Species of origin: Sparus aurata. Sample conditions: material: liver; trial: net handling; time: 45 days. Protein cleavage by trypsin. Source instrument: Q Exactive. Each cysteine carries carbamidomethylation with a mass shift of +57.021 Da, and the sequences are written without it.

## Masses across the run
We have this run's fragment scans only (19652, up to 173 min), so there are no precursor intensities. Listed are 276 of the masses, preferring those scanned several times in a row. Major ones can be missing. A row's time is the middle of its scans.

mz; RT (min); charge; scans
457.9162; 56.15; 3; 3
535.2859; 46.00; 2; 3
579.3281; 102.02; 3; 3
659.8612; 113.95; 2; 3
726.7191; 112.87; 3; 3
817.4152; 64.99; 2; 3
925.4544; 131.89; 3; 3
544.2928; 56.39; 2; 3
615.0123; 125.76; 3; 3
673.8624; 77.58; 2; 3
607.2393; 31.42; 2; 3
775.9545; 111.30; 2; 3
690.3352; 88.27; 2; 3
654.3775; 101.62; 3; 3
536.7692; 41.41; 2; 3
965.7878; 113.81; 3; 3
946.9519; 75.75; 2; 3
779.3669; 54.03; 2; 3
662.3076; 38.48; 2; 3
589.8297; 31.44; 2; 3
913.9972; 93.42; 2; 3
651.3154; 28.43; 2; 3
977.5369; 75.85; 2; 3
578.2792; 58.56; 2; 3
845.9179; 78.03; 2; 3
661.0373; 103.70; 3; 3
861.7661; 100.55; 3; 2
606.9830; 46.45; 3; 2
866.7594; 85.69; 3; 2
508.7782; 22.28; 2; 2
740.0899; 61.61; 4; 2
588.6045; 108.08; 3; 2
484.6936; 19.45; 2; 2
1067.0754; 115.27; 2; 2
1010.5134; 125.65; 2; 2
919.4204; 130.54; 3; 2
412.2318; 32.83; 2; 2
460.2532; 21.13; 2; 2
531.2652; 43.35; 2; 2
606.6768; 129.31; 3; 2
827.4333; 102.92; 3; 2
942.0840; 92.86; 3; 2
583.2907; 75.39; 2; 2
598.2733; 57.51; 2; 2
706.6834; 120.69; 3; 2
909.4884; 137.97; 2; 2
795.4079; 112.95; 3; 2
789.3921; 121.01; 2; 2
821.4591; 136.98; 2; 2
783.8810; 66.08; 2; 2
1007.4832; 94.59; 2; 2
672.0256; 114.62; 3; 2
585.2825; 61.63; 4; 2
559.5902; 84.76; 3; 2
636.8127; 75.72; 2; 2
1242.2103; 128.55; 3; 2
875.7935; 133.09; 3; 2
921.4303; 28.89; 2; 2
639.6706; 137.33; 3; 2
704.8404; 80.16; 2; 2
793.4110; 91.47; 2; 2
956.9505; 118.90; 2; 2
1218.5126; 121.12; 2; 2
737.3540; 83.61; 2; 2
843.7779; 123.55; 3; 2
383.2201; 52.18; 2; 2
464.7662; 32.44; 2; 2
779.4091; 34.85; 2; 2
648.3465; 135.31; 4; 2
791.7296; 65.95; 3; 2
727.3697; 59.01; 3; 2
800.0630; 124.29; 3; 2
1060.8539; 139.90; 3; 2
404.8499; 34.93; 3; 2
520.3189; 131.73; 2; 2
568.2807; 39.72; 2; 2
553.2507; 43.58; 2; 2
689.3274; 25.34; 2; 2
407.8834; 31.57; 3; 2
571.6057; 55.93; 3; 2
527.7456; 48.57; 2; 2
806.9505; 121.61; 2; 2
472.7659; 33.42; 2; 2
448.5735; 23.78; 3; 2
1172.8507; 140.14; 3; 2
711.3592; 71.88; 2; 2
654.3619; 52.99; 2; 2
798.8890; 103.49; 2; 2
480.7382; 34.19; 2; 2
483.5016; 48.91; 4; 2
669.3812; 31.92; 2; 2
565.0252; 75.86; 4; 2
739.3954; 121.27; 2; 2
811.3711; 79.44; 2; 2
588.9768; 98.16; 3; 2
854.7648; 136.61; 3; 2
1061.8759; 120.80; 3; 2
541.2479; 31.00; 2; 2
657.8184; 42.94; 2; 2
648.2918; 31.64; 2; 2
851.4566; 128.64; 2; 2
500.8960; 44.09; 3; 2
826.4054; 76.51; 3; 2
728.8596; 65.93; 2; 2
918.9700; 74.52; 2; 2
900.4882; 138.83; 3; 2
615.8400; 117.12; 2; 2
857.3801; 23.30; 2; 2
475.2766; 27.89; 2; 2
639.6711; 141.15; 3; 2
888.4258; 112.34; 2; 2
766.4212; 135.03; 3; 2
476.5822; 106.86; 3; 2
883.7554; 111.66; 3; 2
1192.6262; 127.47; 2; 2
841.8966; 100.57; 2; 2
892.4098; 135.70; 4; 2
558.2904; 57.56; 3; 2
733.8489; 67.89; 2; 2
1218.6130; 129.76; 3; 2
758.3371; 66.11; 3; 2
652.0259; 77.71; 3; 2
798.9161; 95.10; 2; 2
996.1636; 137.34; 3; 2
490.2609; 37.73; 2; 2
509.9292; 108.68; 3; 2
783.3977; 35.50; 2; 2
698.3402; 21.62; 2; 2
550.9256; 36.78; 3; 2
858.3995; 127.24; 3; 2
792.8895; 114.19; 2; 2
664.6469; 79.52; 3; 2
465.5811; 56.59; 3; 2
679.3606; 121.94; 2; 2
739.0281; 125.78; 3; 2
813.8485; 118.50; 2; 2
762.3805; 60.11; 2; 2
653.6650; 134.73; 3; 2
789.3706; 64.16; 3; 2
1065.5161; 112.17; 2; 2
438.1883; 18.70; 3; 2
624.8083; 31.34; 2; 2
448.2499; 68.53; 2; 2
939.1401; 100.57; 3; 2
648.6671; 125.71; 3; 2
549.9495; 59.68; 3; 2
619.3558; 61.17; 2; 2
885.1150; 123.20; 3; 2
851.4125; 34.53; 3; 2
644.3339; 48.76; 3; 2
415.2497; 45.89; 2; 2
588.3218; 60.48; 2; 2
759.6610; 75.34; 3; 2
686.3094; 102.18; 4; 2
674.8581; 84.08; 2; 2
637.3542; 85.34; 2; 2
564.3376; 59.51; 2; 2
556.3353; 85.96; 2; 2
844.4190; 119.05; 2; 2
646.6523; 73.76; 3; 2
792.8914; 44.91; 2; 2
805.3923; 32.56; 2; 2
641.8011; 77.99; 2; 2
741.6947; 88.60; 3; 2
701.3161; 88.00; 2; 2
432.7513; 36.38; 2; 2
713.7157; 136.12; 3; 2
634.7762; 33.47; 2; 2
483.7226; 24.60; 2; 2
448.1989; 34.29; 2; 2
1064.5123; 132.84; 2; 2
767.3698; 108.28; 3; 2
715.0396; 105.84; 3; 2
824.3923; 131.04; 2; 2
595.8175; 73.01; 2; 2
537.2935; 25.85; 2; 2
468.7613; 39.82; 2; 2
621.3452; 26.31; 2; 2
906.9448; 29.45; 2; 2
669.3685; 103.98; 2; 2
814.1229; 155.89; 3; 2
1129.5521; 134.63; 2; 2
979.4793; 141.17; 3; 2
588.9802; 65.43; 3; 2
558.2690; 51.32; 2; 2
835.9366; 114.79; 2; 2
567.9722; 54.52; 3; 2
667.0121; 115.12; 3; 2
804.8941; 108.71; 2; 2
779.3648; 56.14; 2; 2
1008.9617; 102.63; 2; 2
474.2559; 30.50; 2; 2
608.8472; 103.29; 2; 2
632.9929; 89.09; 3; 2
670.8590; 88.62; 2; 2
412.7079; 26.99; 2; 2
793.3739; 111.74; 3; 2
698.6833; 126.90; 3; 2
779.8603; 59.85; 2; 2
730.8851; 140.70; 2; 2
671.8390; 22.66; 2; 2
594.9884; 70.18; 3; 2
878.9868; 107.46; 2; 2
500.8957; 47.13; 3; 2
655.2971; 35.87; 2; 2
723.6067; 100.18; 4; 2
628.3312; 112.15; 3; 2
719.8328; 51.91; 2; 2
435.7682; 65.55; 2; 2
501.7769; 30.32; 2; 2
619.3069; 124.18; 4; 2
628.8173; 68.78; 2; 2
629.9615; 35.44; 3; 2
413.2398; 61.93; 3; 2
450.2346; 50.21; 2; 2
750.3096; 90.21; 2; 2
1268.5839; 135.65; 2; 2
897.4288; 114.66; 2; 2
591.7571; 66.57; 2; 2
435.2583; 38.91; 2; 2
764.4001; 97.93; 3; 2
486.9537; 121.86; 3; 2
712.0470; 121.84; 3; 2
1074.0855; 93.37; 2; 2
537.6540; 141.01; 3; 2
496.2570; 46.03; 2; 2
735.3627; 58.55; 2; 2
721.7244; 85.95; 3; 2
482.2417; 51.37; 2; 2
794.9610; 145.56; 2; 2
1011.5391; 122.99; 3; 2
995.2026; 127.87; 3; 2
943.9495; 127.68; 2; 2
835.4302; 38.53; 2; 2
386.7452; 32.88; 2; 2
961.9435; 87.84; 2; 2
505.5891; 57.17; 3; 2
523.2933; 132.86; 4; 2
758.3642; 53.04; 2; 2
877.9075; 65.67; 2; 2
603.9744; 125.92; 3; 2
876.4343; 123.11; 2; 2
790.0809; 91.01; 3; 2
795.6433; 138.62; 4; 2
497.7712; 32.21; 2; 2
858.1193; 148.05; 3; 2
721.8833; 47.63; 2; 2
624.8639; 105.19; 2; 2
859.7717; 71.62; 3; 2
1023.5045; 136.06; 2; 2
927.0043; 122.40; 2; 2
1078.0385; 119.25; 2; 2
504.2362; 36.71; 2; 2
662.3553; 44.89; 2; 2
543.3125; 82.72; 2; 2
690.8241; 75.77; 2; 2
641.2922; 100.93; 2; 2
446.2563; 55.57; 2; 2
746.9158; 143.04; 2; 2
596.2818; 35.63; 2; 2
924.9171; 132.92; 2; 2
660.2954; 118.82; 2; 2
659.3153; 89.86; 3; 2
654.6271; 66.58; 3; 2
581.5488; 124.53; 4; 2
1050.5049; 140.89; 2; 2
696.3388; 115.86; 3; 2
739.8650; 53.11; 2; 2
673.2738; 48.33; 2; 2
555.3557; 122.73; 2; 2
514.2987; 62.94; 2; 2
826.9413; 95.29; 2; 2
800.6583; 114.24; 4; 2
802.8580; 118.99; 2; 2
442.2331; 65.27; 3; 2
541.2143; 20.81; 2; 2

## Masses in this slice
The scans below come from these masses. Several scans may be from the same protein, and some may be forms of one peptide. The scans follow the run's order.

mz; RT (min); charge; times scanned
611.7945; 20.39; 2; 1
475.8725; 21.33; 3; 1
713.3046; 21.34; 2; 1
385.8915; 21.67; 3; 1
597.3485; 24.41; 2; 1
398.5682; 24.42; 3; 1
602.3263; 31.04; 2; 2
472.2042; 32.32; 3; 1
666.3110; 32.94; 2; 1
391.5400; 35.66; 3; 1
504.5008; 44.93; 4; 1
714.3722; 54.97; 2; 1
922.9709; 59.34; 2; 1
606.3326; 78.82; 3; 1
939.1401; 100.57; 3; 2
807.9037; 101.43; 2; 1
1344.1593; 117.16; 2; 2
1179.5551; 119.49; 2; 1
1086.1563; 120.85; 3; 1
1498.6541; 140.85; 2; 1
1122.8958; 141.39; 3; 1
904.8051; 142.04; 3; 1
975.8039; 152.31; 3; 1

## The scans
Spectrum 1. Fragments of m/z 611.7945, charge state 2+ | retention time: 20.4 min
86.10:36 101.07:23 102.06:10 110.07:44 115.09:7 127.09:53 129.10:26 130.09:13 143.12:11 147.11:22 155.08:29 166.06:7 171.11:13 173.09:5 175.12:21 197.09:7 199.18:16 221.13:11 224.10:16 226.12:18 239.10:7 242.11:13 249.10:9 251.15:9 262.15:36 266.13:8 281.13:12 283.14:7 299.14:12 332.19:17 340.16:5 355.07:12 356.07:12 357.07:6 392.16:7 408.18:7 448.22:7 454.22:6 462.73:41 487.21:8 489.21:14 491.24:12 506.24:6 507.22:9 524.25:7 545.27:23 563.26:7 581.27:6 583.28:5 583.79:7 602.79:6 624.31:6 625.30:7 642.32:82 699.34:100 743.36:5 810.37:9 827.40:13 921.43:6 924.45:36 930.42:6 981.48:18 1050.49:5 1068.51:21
Top hit: GPSGPQGPPGESR (confidence 99%)
Fragment assignments:
- Q immonium, 101.07
- E immonium, 102.06
- a2, 127.09
- b2, 155.08
- y1, 175.12
- b3-H2O, 224.10
- internal PQ, 226.12
- b3, 242.11
- y2, 262.15
- b4-H2O, 281.13
- internal GPQ, 283.14
- b4, 299.14
- internal GPQG, 340.16
- y4, 448.22
- y9-NH3^2, 454.22
- y9^2, 462.73
- y10^2, 491.24
- b6-H2O, 506.24
- b6-NH3, 507.22
- b6, 524.25
- y5, 545.27
- b7-H2O, 563.26
- b7, 581.27
- y12^2, 583.28
- y12^2 M+1, 583.79
- precursor-H2O^2, 602.79
- y6-H2O, 624.31
- y6-NH3, 625.30
- y6, 642.32
- y7, 699.34
- y8-NH3, 810.37
- y8, 827.40
- y9, 924.45
- y10, 981.48
- y11, 1068.51

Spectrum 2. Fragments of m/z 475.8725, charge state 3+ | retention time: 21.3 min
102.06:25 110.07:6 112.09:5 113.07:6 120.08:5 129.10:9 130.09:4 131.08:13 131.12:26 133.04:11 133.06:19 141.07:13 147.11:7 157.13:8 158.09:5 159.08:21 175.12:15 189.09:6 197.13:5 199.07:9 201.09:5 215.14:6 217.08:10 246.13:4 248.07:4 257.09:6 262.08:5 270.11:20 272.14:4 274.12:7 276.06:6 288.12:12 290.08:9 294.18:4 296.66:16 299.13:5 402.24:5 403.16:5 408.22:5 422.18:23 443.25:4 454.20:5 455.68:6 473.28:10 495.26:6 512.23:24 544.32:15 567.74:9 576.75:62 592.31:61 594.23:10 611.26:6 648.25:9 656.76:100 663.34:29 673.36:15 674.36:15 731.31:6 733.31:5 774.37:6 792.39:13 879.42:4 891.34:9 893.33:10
Top hit: LCELCRGDCSR (confidence 99%)
Fragment assignments:
- E immonium, 102.06
- R-NH3 immonium, 112.09
- C(cam) immonium, 133.04
- y1-NH3, 158.09
- y1, 175.12
- a2, 246.13
- b2, 274.12
- b3, 403.16
- y3, 422.18
- y7^2, 455.68
- y8^2, 512.23
- y9-H2O^2, 567.74
- y9^2, 576.75
- y5, 594.23
- y10-NH3^2, 648.25
- y10^2, 656.76
- y6-NH3, 733.31
- y7-NH3, 893.33

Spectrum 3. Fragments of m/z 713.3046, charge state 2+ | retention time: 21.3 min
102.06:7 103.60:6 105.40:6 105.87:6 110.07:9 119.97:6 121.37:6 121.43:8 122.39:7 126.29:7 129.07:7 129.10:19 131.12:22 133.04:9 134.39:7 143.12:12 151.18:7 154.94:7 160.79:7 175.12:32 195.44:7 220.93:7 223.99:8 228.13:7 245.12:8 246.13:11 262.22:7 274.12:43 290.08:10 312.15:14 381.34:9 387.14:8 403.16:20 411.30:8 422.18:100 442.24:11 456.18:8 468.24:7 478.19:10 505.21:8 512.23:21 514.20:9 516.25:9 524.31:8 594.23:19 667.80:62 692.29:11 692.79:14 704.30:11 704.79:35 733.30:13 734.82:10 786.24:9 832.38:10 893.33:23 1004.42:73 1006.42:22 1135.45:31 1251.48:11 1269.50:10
The same neutral mass as scan 2, in a different charge state and at about the same time. The peaks in common include that scan's b2, b3, y1, y3, y5 and y8^2.
Top hit: LCELCRGDCSR (confidence 99%)
Fragment assignments:
- E immonium, 102.06
- C(cam) immonium, 133.04
- y1, 175.12
- y2-NH3, 245.12
- a2, 246.13
- b2, 274.12
- internal CE, 290.08
- b3, 403.16
- y3, 422.18
- y8^2, 512.23
- b4, 516.25
- y5, 594.23
- precursor-H2O^2, 704.30
- precursor-NH3^2, 704.79
- y6-NH3, 733.30
- b6, 832.38
- y7-NH3, 893.33
- b8, 1004.42
- y8-NH3, 1006.42
- y9-NH3, 1135.45

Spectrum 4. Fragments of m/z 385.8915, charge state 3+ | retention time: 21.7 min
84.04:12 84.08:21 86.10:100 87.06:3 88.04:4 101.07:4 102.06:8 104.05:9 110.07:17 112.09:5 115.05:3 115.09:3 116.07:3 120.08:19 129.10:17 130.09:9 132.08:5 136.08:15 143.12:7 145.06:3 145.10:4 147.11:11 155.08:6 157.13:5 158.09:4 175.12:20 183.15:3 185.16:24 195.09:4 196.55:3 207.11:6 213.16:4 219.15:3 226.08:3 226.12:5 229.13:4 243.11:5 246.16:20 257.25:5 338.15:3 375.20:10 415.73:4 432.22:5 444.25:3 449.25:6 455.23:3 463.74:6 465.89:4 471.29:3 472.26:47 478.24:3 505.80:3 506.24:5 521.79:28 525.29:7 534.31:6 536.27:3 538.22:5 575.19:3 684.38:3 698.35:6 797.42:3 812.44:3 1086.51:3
Top hit: LVNQLRGEAR (confidence 99%)
Fragment assignments:
- E-H2O immonium, 84.04
- L/I immonium, 86.10
- N immonium, 87.06
- Q immonium, 101.07
- E immonium, 102.06
- R-NH3 immonium, 112.09
- y1-NH3, 158.09
- y1, 175.12
- a2, 185.16
- b2, 213.16
- y2-NH3, 229.13
- internal NQ, 243.11
- y2, 246.16
- y3, 375.20
- y4, 432.22
- y8-NH3^2, 463.74
- y8^2, 472.26
- y9^2, 521.79
- y6-NH3, 684.38
- y7-NH3, 812.44

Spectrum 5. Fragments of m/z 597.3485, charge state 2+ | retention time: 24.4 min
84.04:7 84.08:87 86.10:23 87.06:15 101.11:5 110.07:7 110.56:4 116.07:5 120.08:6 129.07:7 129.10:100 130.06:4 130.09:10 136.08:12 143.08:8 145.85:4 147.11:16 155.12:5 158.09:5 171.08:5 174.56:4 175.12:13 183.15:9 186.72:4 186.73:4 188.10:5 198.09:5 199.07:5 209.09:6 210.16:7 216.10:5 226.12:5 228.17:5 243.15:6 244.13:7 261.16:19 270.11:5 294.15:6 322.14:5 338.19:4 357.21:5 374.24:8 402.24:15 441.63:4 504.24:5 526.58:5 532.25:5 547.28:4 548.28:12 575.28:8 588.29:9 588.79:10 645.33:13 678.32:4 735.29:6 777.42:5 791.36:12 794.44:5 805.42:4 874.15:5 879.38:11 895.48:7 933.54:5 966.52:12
Top hit: KVATGYTVINK (confidence 99%)
Fragment assignments:
- K-NH3 immonium, 84.08
- L/I immonium, 86.10
- N immonium, 87.06
- a1, 101.11
- y1-H2O, 129.10
- y1-NH3, 130.09
- Y immonium, 136.08
- y1, 147.11
- b2-H2O, 210.16
- b2, 228.17
- y2-H2O, 243.15
- y2-NH3, 244.13
- y2, 261.16
- internal TGY, 322.14
- y3-NH3, 357.21
- y3, 374.24
- y7-NH3, 777.42
- y7, 794.44
- y8, 895.48
- b9, 933.54
- y9, 966.52

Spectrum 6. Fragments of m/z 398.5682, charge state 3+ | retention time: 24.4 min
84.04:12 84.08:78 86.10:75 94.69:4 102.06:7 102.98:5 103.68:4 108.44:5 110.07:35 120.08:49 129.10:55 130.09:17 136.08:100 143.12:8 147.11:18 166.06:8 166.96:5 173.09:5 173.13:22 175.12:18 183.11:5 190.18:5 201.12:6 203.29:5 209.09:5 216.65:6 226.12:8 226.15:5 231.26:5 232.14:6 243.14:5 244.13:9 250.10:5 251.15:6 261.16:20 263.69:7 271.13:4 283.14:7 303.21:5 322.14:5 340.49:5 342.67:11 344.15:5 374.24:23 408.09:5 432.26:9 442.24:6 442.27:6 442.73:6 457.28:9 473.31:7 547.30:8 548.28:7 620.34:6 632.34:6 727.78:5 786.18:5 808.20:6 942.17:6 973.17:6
The same neutral mass as scan 5, at another charge and at about the same time. Shared peaks include scan 5's y1, y2 and y3.
Top hit: KVATGYTVINK (confidence 99%)
Fragment assignments:
- K-NH3 immonium, 84.08
- L/I immonium, 86.10
- y1-H2O, 129.10
- y1-NH3, 130.09
- Y immonium, 136.08
- y1, 147.11
- y2-H2O, 243.14
- y2-NH3, 244.13
- y2, 261.16
- internal TGY, 322.14
- y3, 374.24
- b5, 457.28
- y4, 473.31
- b6, 620.34

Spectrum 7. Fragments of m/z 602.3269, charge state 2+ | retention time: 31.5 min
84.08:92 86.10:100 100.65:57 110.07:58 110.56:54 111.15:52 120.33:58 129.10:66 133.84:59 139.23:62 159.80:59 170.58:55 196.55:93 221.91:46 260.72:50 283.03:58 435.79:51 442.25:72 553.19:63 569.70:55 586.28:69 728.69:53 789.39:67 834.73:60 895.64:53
Top hit: no reliable match

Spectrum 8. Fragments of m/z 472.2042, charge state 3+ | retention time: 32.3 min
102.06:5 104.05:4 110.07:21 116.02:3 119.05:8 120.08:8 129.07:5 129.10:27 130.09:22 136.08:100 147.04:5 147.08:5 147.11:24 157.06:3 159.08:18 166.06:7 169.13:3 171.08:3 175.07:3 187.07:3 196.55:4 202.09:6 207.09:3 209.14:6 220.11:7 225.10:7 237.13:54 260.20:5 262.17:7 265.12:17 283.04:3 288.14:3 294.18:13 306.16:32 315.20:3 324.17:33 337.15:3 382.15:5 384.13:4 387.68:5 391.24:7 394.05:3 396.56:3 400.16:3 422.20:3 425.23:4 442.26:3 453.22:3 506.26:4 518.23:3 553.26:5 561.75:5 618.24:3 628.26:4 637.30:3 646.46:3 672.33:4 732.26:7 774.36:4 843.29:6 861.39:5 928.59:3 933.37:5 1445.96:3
Top hit: YESSSSHMDMLK (confidence 99%)
Fragment assignments:
- E immonium, 102.06
- M immonium, 104.05
- H immonium, 110.07
- y1-H2O, 129.10
- y1-NH3, 130.09
- Y immonium, 136.08
- y1, 147.11
- y2, 260.20
- a2, 265.12
- internal HMD, 384.13
- y6^2, 387.68
- y3, 391.24
- y7-H2O^2, 422.20
- y4, 506.26
- y9^2, 518.23
- y10^2, 561.75
- y5, 637.30
- y6, 774.36
- y7, 861.39

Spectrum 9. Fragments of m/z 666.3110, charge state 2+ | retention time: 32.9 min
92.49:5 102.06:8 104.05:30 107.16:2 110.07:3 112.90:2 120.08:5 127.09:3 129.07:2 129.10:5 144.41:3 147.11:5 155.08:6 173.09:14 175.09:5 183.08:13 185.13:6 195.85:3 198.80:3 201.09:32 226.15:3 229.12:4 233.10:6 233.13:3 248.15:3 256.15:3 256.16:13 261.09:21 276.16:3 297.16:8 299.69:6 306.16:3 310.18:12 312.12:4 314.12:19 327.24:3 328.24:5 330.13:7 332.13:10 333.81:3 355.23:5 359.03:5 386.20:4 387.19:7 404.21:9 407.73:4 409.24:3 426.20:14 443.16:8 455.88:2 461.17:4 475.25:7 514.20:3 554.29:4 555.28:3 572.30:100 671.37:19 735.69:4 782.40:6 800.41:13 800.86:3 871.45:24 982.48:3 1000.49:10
Top hit: EAMEAEVPAQEK (confidence 99%)
Fragment assignments:
- a1, 102.06
- M immonium, 104.05
- y1-H2O, 129.10
- y1, 147.11
- a2, 173.09
- b2-H2O, 183.08
- b2, 201.09
- internal EV, 229.12
- internal ME-CO, 233.10
- internal ME, 261.09
- y2, 276.16
- internal PAQ, 297.16
- internal EAE-H2O, 312.12
- b3-H2O, 314.12
- internal EAE, 330.13
- b3, 332.13
- y3-H2O, 386.20
- y3-NH3, 387.19
- y3, 404.21
- internal PAQE, 426.20
- b4-H2O, 443.16
- b4, 461.17
- y4, 475.25
- b5-H2O, 514.20
- y5-H2O, 554.29
- y5-NH3, 555.28
- y5, 572.30
- y6, 671.37
- y7-H2O, 782.40
- y7, 800.41
- y8, 871.45
- y9-H2O, 982.48
- y9, 1000.49

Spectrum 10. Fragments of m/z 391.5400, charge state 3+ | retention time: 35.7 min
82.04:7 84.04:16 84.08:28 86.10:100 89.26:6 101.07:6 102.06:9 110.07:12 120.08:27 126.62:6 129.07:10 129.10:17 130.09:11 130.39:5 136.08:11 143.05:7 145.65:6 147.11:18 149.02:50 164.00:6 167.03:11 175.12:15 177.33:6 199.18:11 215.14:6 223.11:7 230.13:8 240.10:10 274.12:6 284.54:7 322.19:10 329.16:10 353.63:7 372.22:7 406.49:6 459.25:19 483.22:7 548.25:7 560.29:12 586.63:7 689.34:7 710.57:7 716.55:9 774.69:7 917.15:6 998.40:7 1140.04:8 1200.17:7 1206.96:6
Top hit: LLEQETHFR (confidence 99%)
Fragment assignments:
- E-H2O immonium, 84.04
- L/I immonium, 86.10
- Q immonium, 101.07
- E immonium, 102.06
- H immonium, 110.07
- F immonium, 120.08
- y1, 175.12
- a2, 199.18
- y3^2, 230.13
- y2, 322.19
- y3, 459.25
- y4, 560.29
- y5, 689.34

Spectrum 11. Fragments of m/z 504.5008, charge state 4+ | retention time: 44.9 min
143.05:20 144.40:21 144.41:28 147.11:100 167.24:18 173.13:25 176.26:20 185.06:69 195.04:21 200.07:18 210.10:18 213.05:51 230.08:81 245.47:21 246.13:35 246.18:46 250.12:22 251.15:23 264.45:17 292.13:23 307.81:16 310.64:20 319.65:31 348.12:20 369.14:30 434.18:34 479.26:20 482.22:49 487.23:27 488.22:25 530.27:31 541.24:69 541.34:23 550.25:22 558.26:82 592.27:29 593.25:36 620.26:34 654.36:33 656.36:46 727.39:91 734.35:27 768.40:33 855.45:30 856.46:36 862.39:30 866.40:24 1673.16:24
Top hit: DNTRAPIDNYQACHLVK (confidence 99%)
Fragment assignments:
- y1, 147.11
- b2-NH3, 213.05
- b2, 230.08
- y2, 246.18
- internal HL, 251.15
- internal YQ, 292.13
- b6-NH3^2, 319.65
- internal ACH, 369.14
- internal ACHL, 482.22
- b4, 487.23
- a5, 530.27
- b5-NH3, 541.24
- b5, 558.26
- y5, 656.36
- y6, 727.39
- b7, 768.40
- y7, 855.45
- b8-NH3, 866.40

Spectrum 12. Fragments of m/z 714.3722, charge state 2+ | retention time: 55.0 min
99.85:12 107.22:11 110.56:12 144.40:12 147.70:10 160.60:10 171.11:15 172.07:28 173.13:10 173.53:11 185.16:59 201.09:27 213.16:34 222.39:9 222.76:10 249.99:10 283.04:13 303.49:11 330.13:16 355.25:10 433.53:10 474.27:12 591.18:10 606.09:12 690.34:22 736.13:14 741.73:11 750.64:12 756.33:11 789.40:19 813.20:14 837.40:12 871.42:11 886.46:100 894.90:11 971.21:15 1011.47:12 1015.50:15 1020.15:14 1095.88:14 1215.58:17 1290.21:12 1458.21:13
Top hit: LVAEEPVTDVEAR (confidence 99%)
Fragment assignments:
- a2, 185.16
- b2, 213.16
- internal AEE, 330.13
- y4, 474.27
- y6, 690.34
- y7, 789.40
- y8, 886.46
- y9, 1015.50
- y11, 1215.58

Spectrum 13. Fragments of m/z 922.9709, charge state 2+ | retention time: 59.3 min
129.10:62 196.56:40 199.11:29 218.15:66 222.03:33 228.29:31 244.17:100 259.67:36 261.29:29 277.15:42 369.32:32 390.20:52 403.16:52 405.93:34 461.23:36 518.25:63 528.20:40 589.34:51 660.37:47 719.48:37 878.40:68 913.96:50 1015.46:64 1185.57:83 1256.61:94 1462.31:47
Top hit: KVDFVAGLHTVCGAGDAK (confidence 90%)
Fragment assignments:
- y1-H2O, 129.10
- y2, 218.15
- y4, 390.20
- y5, 461.23
- y6, 518.25
- b5, 589.34
- b6, 660.37
- y9, 878.40
- precursor-H2O^2, 913.96
- y10, 1015.46
- y12, 1185.57
- y13, 1256.61

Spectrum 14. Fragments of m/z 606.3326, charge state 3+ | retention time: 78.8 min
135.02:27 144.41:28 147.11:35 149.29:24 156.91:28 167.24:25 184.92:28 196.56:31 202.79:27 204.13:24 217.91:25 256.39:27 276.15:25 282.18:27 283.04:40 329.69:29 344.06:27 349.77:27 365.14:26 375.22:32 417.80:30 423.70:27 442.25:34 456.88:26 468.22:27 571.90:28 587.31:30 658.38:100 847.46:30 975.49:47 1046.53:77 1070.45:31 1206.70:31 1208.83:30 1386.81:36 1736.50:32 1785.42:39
Top hit: FSARPSSLEAIPSVVEK (confidence 90%)
Fragment assignments:
- y1, 147.11
- y2, 276.15
- y6^2, 329.69
- y3, 375.22
- y6, 658.38
- b9, 975.49
- b10, 1046.53

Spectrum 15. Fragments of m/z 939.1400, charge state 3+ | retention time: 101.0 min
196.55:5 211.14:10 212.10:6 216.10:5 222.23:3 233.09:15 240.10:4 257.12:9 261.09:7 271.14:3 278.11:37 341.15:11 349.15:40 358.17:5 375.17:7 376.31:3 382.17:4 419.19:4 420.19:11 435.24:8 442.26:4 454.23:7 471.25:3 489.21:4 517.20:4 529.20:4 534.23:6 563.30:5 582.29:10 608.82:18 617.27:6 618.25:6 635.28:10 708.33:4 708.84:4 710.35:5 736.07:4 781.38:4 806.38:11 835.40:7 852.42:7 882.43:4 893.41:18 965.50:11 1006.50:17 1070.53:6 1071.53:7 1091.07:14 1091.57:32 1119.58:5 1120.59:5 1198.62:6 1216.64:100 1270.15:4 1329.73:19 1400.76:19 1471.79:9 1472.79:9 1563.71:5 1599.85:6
Top hit: YNAANTPNELQQAALPLLSNEQCKK (confidence 99%)
Fragment assignments:
- internal LP, 211.14
- internal PN, 212.10
- internal NT, 216.10
- internal QQ, 257.12
- b2-NH3, 261.09
- internal QAA, 271.14
- b2, 278.11
- internal PNE, 341.15
- b3, 349.15
- internal AANT, 358.17
- b4, 420.19
- y3, 435.24
- internal PNEL, 454.23
- b5-NH3, 517.20
- b5, 534.23
- y4, 563.30
- internal PNELQ, 582.29
- y10^2, 608.82
- b6-H2O, 617.27
- b6-NH3, 618.25
- b6, 635.28
- internal PNELQQ, 710.35
- y6, 806.38
- y7, 893.41
- y8, 1006.50
- y19^2, 1091.07
- y19^2 M+1, 1091.57
- y9, 1119.58
- y9 M+1, 1120.59
- y21^2, 1198.62
- y10, 1216.64
- y11, 1329.73
- y12, 1400.76
- y13, 1471.79
- y13 M+1, 1472.79
- y14, 1599.85

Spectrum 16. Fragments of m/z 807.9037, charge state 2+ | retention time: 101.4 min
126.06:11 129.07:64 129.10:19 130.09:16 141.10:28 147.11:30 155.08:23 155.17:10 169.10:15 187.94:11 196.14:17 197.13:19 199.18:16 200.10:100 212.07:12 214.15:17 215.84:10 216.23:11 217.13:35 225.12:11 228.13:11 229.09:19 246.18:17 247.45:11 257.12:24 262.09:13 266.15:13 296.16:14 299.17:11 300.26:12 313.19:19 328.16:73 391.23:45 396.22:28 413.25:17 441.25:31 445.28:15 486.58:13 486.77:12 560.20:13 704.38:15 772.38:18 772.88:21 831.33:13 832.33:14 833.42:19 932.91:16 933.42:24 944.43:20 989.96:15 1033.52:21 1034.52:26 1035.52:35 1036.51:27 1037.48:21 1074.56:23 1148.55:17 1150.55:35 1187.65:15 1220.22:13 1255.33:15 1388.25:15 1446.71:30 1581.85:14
Top hit: APPAQLSSEDLDPFK (confidence 99%)
Fragment assignments:
- y1-H2O, 129.10
- y1-NH3, 130.09
- a2, 141.10
- y1, 147.11
- b2, 169.10
- b3, 266.15
- internal AQL, 313.19
- y3, 391.23
- y14^2, 772.38
- y14^2 M+1, 772.88
- y8-NH3, 933.42
- y9, 1037.48
- y10, 1150.55
- y13, 1446.71

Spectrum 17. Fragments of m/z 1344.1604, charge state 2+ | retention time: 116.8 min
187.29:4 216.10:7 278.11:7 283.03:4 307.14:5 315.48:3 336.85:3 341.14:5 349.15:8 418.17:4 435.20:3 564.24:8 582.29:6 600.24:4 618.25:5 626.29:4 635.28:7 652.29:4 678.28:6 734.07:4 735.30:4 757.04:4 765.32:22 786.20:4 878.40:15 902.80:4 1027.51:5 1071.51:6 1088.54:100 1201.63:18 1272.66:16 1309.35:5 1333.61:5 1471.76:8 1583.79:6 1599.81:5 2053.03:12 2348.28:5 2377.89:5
Compared with scan 15, the neutral mass is about 128.09 Da lighter. Shared peaks include that scan's b2, b3 and b6. Moved by the same mass: scan 15's y3 to 307.14 (y2 here), y4 to 435.20 (y3 here), y6 to 678.28 (y5 here), y7 to 765.32 (y6 here), y8 to 878.40 (y7 here).
Top hit: YNAANTPNELQQAALPLLSNEQCK (confidence 99%)
Fragment assignments:
- internal NT, 216.10
- b2, 278.11
- y2, 307.14
- internal PNE, 341.14
- b3, 349.15
- y3-NH3, 418.17
- y3, 435.20
- y4, 564.24
- internal PNELQ, 582.29
- b6-NH3, 618.25
- b6, 635.28
- y5, 678.28
- y6, 765.32
- y7, 878.40
- y9-NH3, 1071.51
- y9, 1088.54
- y10, 1201.63
- y11, 1272.66
- y13, 1471.76
- y14, 1599.81
- y18, 2053.03

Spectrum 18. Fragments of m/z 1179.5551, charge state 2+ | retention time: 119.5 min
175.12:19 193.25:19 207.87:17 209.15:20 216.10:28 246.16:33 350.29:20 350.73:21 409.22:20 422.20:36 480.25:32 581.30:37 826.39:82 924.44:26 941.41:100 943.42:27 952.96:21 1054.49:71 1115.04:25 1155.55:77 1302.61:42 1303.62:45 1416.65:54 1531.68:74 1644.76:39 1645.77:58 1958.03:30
Top hit: QLSQEQLDNFTLDMNTAYAR (confidence 99%)
Fragment assignments:
- y1, 175.12
- internal SQ, 216.10
- y2, 246.16
- y3, 409.22
- y4, 480.25
- y5, 581.30
- y7, 826.39
- b8-H2O, 924.44
- y8, 941.41
- y9, 1054.49
- y10, 1155.55
- y11, 1302.61
- y11 M+1, 1303.62
- y12, 1416.65
- y13, 1531.68
- y14, 1644.76
- y14 M+1, 1645.77

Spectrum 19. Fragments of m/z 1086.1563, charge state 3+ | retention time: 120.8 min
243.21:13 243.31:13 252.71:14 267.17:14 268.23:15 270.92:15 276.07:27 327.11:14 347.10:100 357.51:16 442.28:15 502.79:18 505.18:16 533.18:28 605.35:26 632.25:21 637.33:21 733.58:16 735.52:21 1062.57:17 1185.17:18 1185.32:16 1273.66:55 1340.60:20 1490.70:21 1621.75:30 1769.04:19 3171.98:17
Top hit: CDAWVINSMTESGAIMGCPNAATVDGCLKK (confidence 90%)
Fragment assignments:
- b2, 276.07
- b3, 347.10
- a4, 505.18
- b4, 533.18
- y5, 605.35
- b5, 632.25
- y12^2, 637.33
- y12, 1273.66
- y14, 1490.70
- y15, 1621.75

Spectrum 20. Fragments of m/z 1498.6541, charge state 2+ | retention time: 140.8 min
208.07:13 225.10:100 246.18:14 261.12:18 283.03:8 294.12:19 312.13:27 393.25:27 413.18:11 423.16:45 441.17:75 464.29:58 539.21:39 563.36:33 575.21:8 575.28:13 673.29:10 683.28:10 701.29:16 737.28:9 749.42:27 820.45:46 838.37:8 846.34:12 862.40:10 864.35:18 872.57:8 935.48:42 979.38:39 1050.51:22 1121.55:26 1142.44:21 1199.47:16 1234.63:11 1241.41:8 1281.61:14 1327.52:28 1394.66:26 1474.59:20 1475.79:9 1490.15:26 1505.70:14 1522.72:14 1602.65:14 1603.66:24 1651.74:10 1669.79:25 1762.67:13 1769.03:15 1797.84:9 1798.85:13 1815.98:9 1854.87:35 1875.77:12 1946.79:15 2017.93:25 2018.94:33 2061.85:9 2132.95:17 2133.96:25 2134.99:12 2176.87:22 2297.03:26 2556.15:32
Top hit: SHSEPYYDYGGAFQCLADDAGEVAFVK (confidence 99%)
Fragment assignments:
- b2, 225.10
- y2, 246.18
- internal PY, 261.12
- b3-H2O, 294.12
- b3, 312.13
- y3, 393.25
- a4, 413.18
- b4-H2O, 423.16
- b4, 441.17
- y4, 464.29
- internal PYYD, 539.21
- y5, 563.36
- a6, 673.29
- b6-H2O, 683.28
- b6, 701.29
- y7, 749.42
- y8, 820.45
- b7-H2O, 846.34
- y16-NH3^2, 862.40
- b7, 864.35
- y9, 935.48
- b8, 979.38
- y10, 1050.51
- y11, 1121.55
- b9, 1142.44
- b10, 1199.47
- y12, 1234.63
- b12, 1327.52
- y13, 1394.66
- b13, 1474.59
- precursor-NH3^2, 1490.15
- y14-NH3, 1505.70
- y14, 1522.72
- b14, 1602.65
- b14 M+1, 1603.66
- y15, 1669.79
- b15, 1762.67
- y17, 1797.84
- y17 M+1, 1798.85
- y18, 1854.87
- b16, 1875.77
- b17, 1946.79
- y19, 2017.93
- y19 M+1, 2018.94
- y20, 2132.95
- y20 M+1, 2133.96
- b19, 2176.87
- y23, 2556.15

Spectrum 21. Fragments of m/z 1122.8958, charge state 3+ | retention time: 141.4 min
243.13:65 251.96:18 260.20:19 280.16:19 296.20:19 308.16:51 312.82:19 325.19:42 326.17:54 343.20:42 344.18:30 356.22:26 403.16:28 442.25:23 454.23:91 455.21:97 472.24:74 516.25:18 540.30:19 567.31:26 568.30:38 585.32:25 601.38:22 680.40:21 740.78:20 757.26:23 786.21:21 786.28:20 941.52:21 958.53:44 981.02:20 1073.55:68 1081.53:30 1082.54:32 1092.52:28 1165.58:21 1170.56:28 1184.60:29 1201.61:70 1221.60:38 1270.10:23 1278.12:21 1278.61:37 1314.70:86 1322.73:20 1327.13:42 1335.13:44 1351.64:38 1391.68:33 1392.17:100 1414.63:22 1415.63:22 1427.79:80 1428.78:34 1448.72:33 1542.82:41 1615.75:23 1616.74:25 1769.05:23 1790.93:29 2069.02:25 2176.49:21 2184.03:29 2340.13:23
Top hit: QTLEILNNTGVDYDTFDILQDEEVRQGLK (confidence 99%)
Fragment assignments:
- internal LE, 243.13
- y2, 260.20
- b3-H2O, 325.19
- b3-NH3, 326.17
- b3, 343.20
- internal TLE, 344.18
- internal LEI, 356.22
- b4-H2O, 454.23
- b4-NH3, 455.21
- b4, 472.24
- b5-H2O, 567.31
- b5-NH3, 568.30
- b5, 585.32
- y5, 601.38
- b6-H2O, 680.40
- y8, 958.53
- y9, 1073.55
- y18^2, 1092.52
- y20^2, 1170.56
- y10-NH3, 1184.60
- y10, 1201.61
- y22^2, 1278.12
- y11, 1314.70
- y23^2, 1335.13
- y24^2, 1391.68
- y24^2 M+1, 1392.17
- y12, 1427.79
- y13, 1542.82
- y15, 1790.93
- y17, 2069.02
- y18, 2184.03
- y20, 2340.13

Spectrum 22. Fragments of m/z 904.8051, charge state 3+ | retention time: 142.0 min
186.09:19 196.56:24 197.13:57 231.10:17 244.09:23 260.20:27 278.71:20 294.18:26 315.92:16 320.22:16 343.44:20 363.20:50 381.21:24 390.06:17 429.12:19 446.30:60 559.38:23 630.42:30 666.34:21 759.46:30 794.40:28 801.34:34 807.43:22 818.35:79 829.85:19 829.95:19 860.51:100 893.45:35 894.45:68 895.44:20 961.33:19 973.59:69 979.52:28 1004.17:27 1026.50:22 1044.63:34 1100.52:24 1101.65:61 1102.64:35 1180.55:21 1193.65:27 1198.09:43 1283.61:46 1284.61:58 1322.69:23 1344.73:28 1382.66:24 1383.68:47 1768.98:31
Top hit: VLSCCPTPPVSVADQGAITEAISVLK (confidence 90%)
Fragment assignments:
- y2, 260.20
- internal PPV, 294.18
- internal PPVS, 381.21
- y4, 446.30
- y5, 559.38
- y6, 630.42
- y7, 759.46
- b7, 818.35
- y8, 860.51
- y9, 973.59
- y10, 1044.63
- y11, 1101.65
- b11-H2O, 1180.55
- y13, 1344.73

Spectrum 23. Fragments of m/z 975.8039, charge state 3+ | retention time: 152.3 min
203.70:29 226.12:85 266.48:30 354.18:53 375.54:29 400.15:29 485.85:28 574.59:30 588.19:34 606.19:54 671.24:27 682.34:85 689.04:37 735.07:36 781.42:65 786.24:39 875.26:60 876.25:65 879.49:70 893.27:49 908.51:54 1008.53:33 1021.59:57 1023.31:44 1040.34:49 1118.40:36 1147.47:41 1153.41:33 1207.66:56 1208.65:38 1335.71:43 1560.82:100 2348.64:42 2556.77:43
Top hit: CFN(-nh3)NSDGDFLIVPQQGEILITTEFGK (confidence 20%); or CFNN(-nh3)SDGDFLIVPQQGEILITTEFGK (confidence 20%)
These differ only in where the modification sits.
Fragment assignments, assuming the first:
- internal PQ, 226.12
- internal PQQ, 354.18
- b5-H2O, 588.19
- b5, 606.19
- y6, 682.34
- b8-H2O, 875.26
- b8-NH3, 876.25
- b8, 893.27
- y8, 908.51
- y9, 1021.59
- b9-NH3, 1023.31
- b9, 1040.34
- b10, 1153.41
- y11, 1207.66
- y12, 1335.71
- y14, 1560.82

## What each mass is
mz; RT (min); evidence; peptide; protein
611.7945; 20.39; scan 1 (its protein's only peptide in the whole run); GPSGPQGPPGESR; COL12A1 (rests on one peptide)
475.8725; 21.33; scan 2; LCELCRGDCSR; Serotransferrin (F2YLA1)
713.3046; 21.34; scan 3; LCELCRGDCSR; Serotransferrin (F2YLA1)
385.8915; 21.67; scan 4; LVNQLRGEAR; IMMT
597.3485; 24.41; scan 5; KVATGYTVINK; HGD
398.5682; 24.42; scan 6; KVATGYTVINK; HGD
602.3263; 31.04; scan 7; no label; -
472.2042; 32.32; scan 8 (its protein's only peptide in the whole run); YESSSSHMDMLK; MTHFS (rests on one peptide)
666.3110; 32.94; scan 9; EAMEAEVPAQEK; IMMT
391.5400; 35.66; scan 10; LLEQETHFR; IMMT
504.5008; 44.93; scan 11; DNTRAPIDNYQACHLVK; Serotransferrin (F2YLA1)
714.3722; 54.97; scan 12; LVAEEPVTDVEAR; NDUFS6
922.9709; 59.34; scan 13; KVDFVAGLHTVCGAGDAK; HGD
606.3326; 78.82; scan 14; FSARPSSLEAIPSVVEK; HACL1
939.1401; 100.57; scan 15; YNAANTPNELQQAALPLLSNEQCKK; chymotrypsin (Q4QY74)
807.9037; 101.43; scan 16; APPAQLSSEDLDPFK; IMMT
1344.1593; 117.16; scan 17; YNAANTPNELQQAALPLLSNEQCK; chymotrypsin (Q4QY74)
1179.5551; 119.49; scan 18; QLSQEQLDNFTLDMNTAYAR; IMMT
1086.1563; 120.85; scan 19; CDAWVINSMTESGAIMGCPNAATVDGCLKK; Serotransferrin (F2YLA1)
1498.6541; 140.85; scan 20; SHSEPYYDYGGAFQCLADDAGEVAFVK; Serotransferrin (F2YLA1)
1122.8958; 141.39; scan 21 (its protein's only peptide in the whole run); QTLEILNNTGVDYDTFDILQDEEVRQGLK; GLRX3 (rests on one peptide)
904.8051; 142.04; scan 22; VLSCCPTPPVSVADQGAITEAISVLK; HACL1
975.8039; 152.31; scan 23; CFN(-nh3)NSDGDFLIVPQQGEILITTEFGK (only a guess); a variant or close relative of HGD, if the peptide is right

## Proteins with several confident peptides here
- Scans 2, 3, 11, 19 and 20: 4 peptides of Serotransferrin (Tf, F2YLA1). These scans cover residues 181-218, 236-252 and 353-382 of its 691 residues.
- Scans 4, 9, 10, 16 and 18: 5 peptides of MICOS complex subunit MIC60 (IMMT, A0A671VUM2). These scans cover residues 267-278, 520-548, 678-692 and 712-721 of its 759 residues.
- Scans 5, 6 and 13: 2 peptides of Homogentisate 1,2-dioxygenase (HGD, A0A671WMF0). These scans cover residues 109-126 and 248-258 of its 453 residues. Scan 23 may belong here too.
- Scans 14 and 22: 2 peptides of 2-hydroxyacyl-CoA lyase 1 (HACL1, A0A671UPI0). These scans cover residues 127-143 and 176-201 of its 652 residues.
- Scans 15 and 17: 2 peptides of chymotrypsin (Q4QY74). These scans cover residues 124-148 of its 223 residues.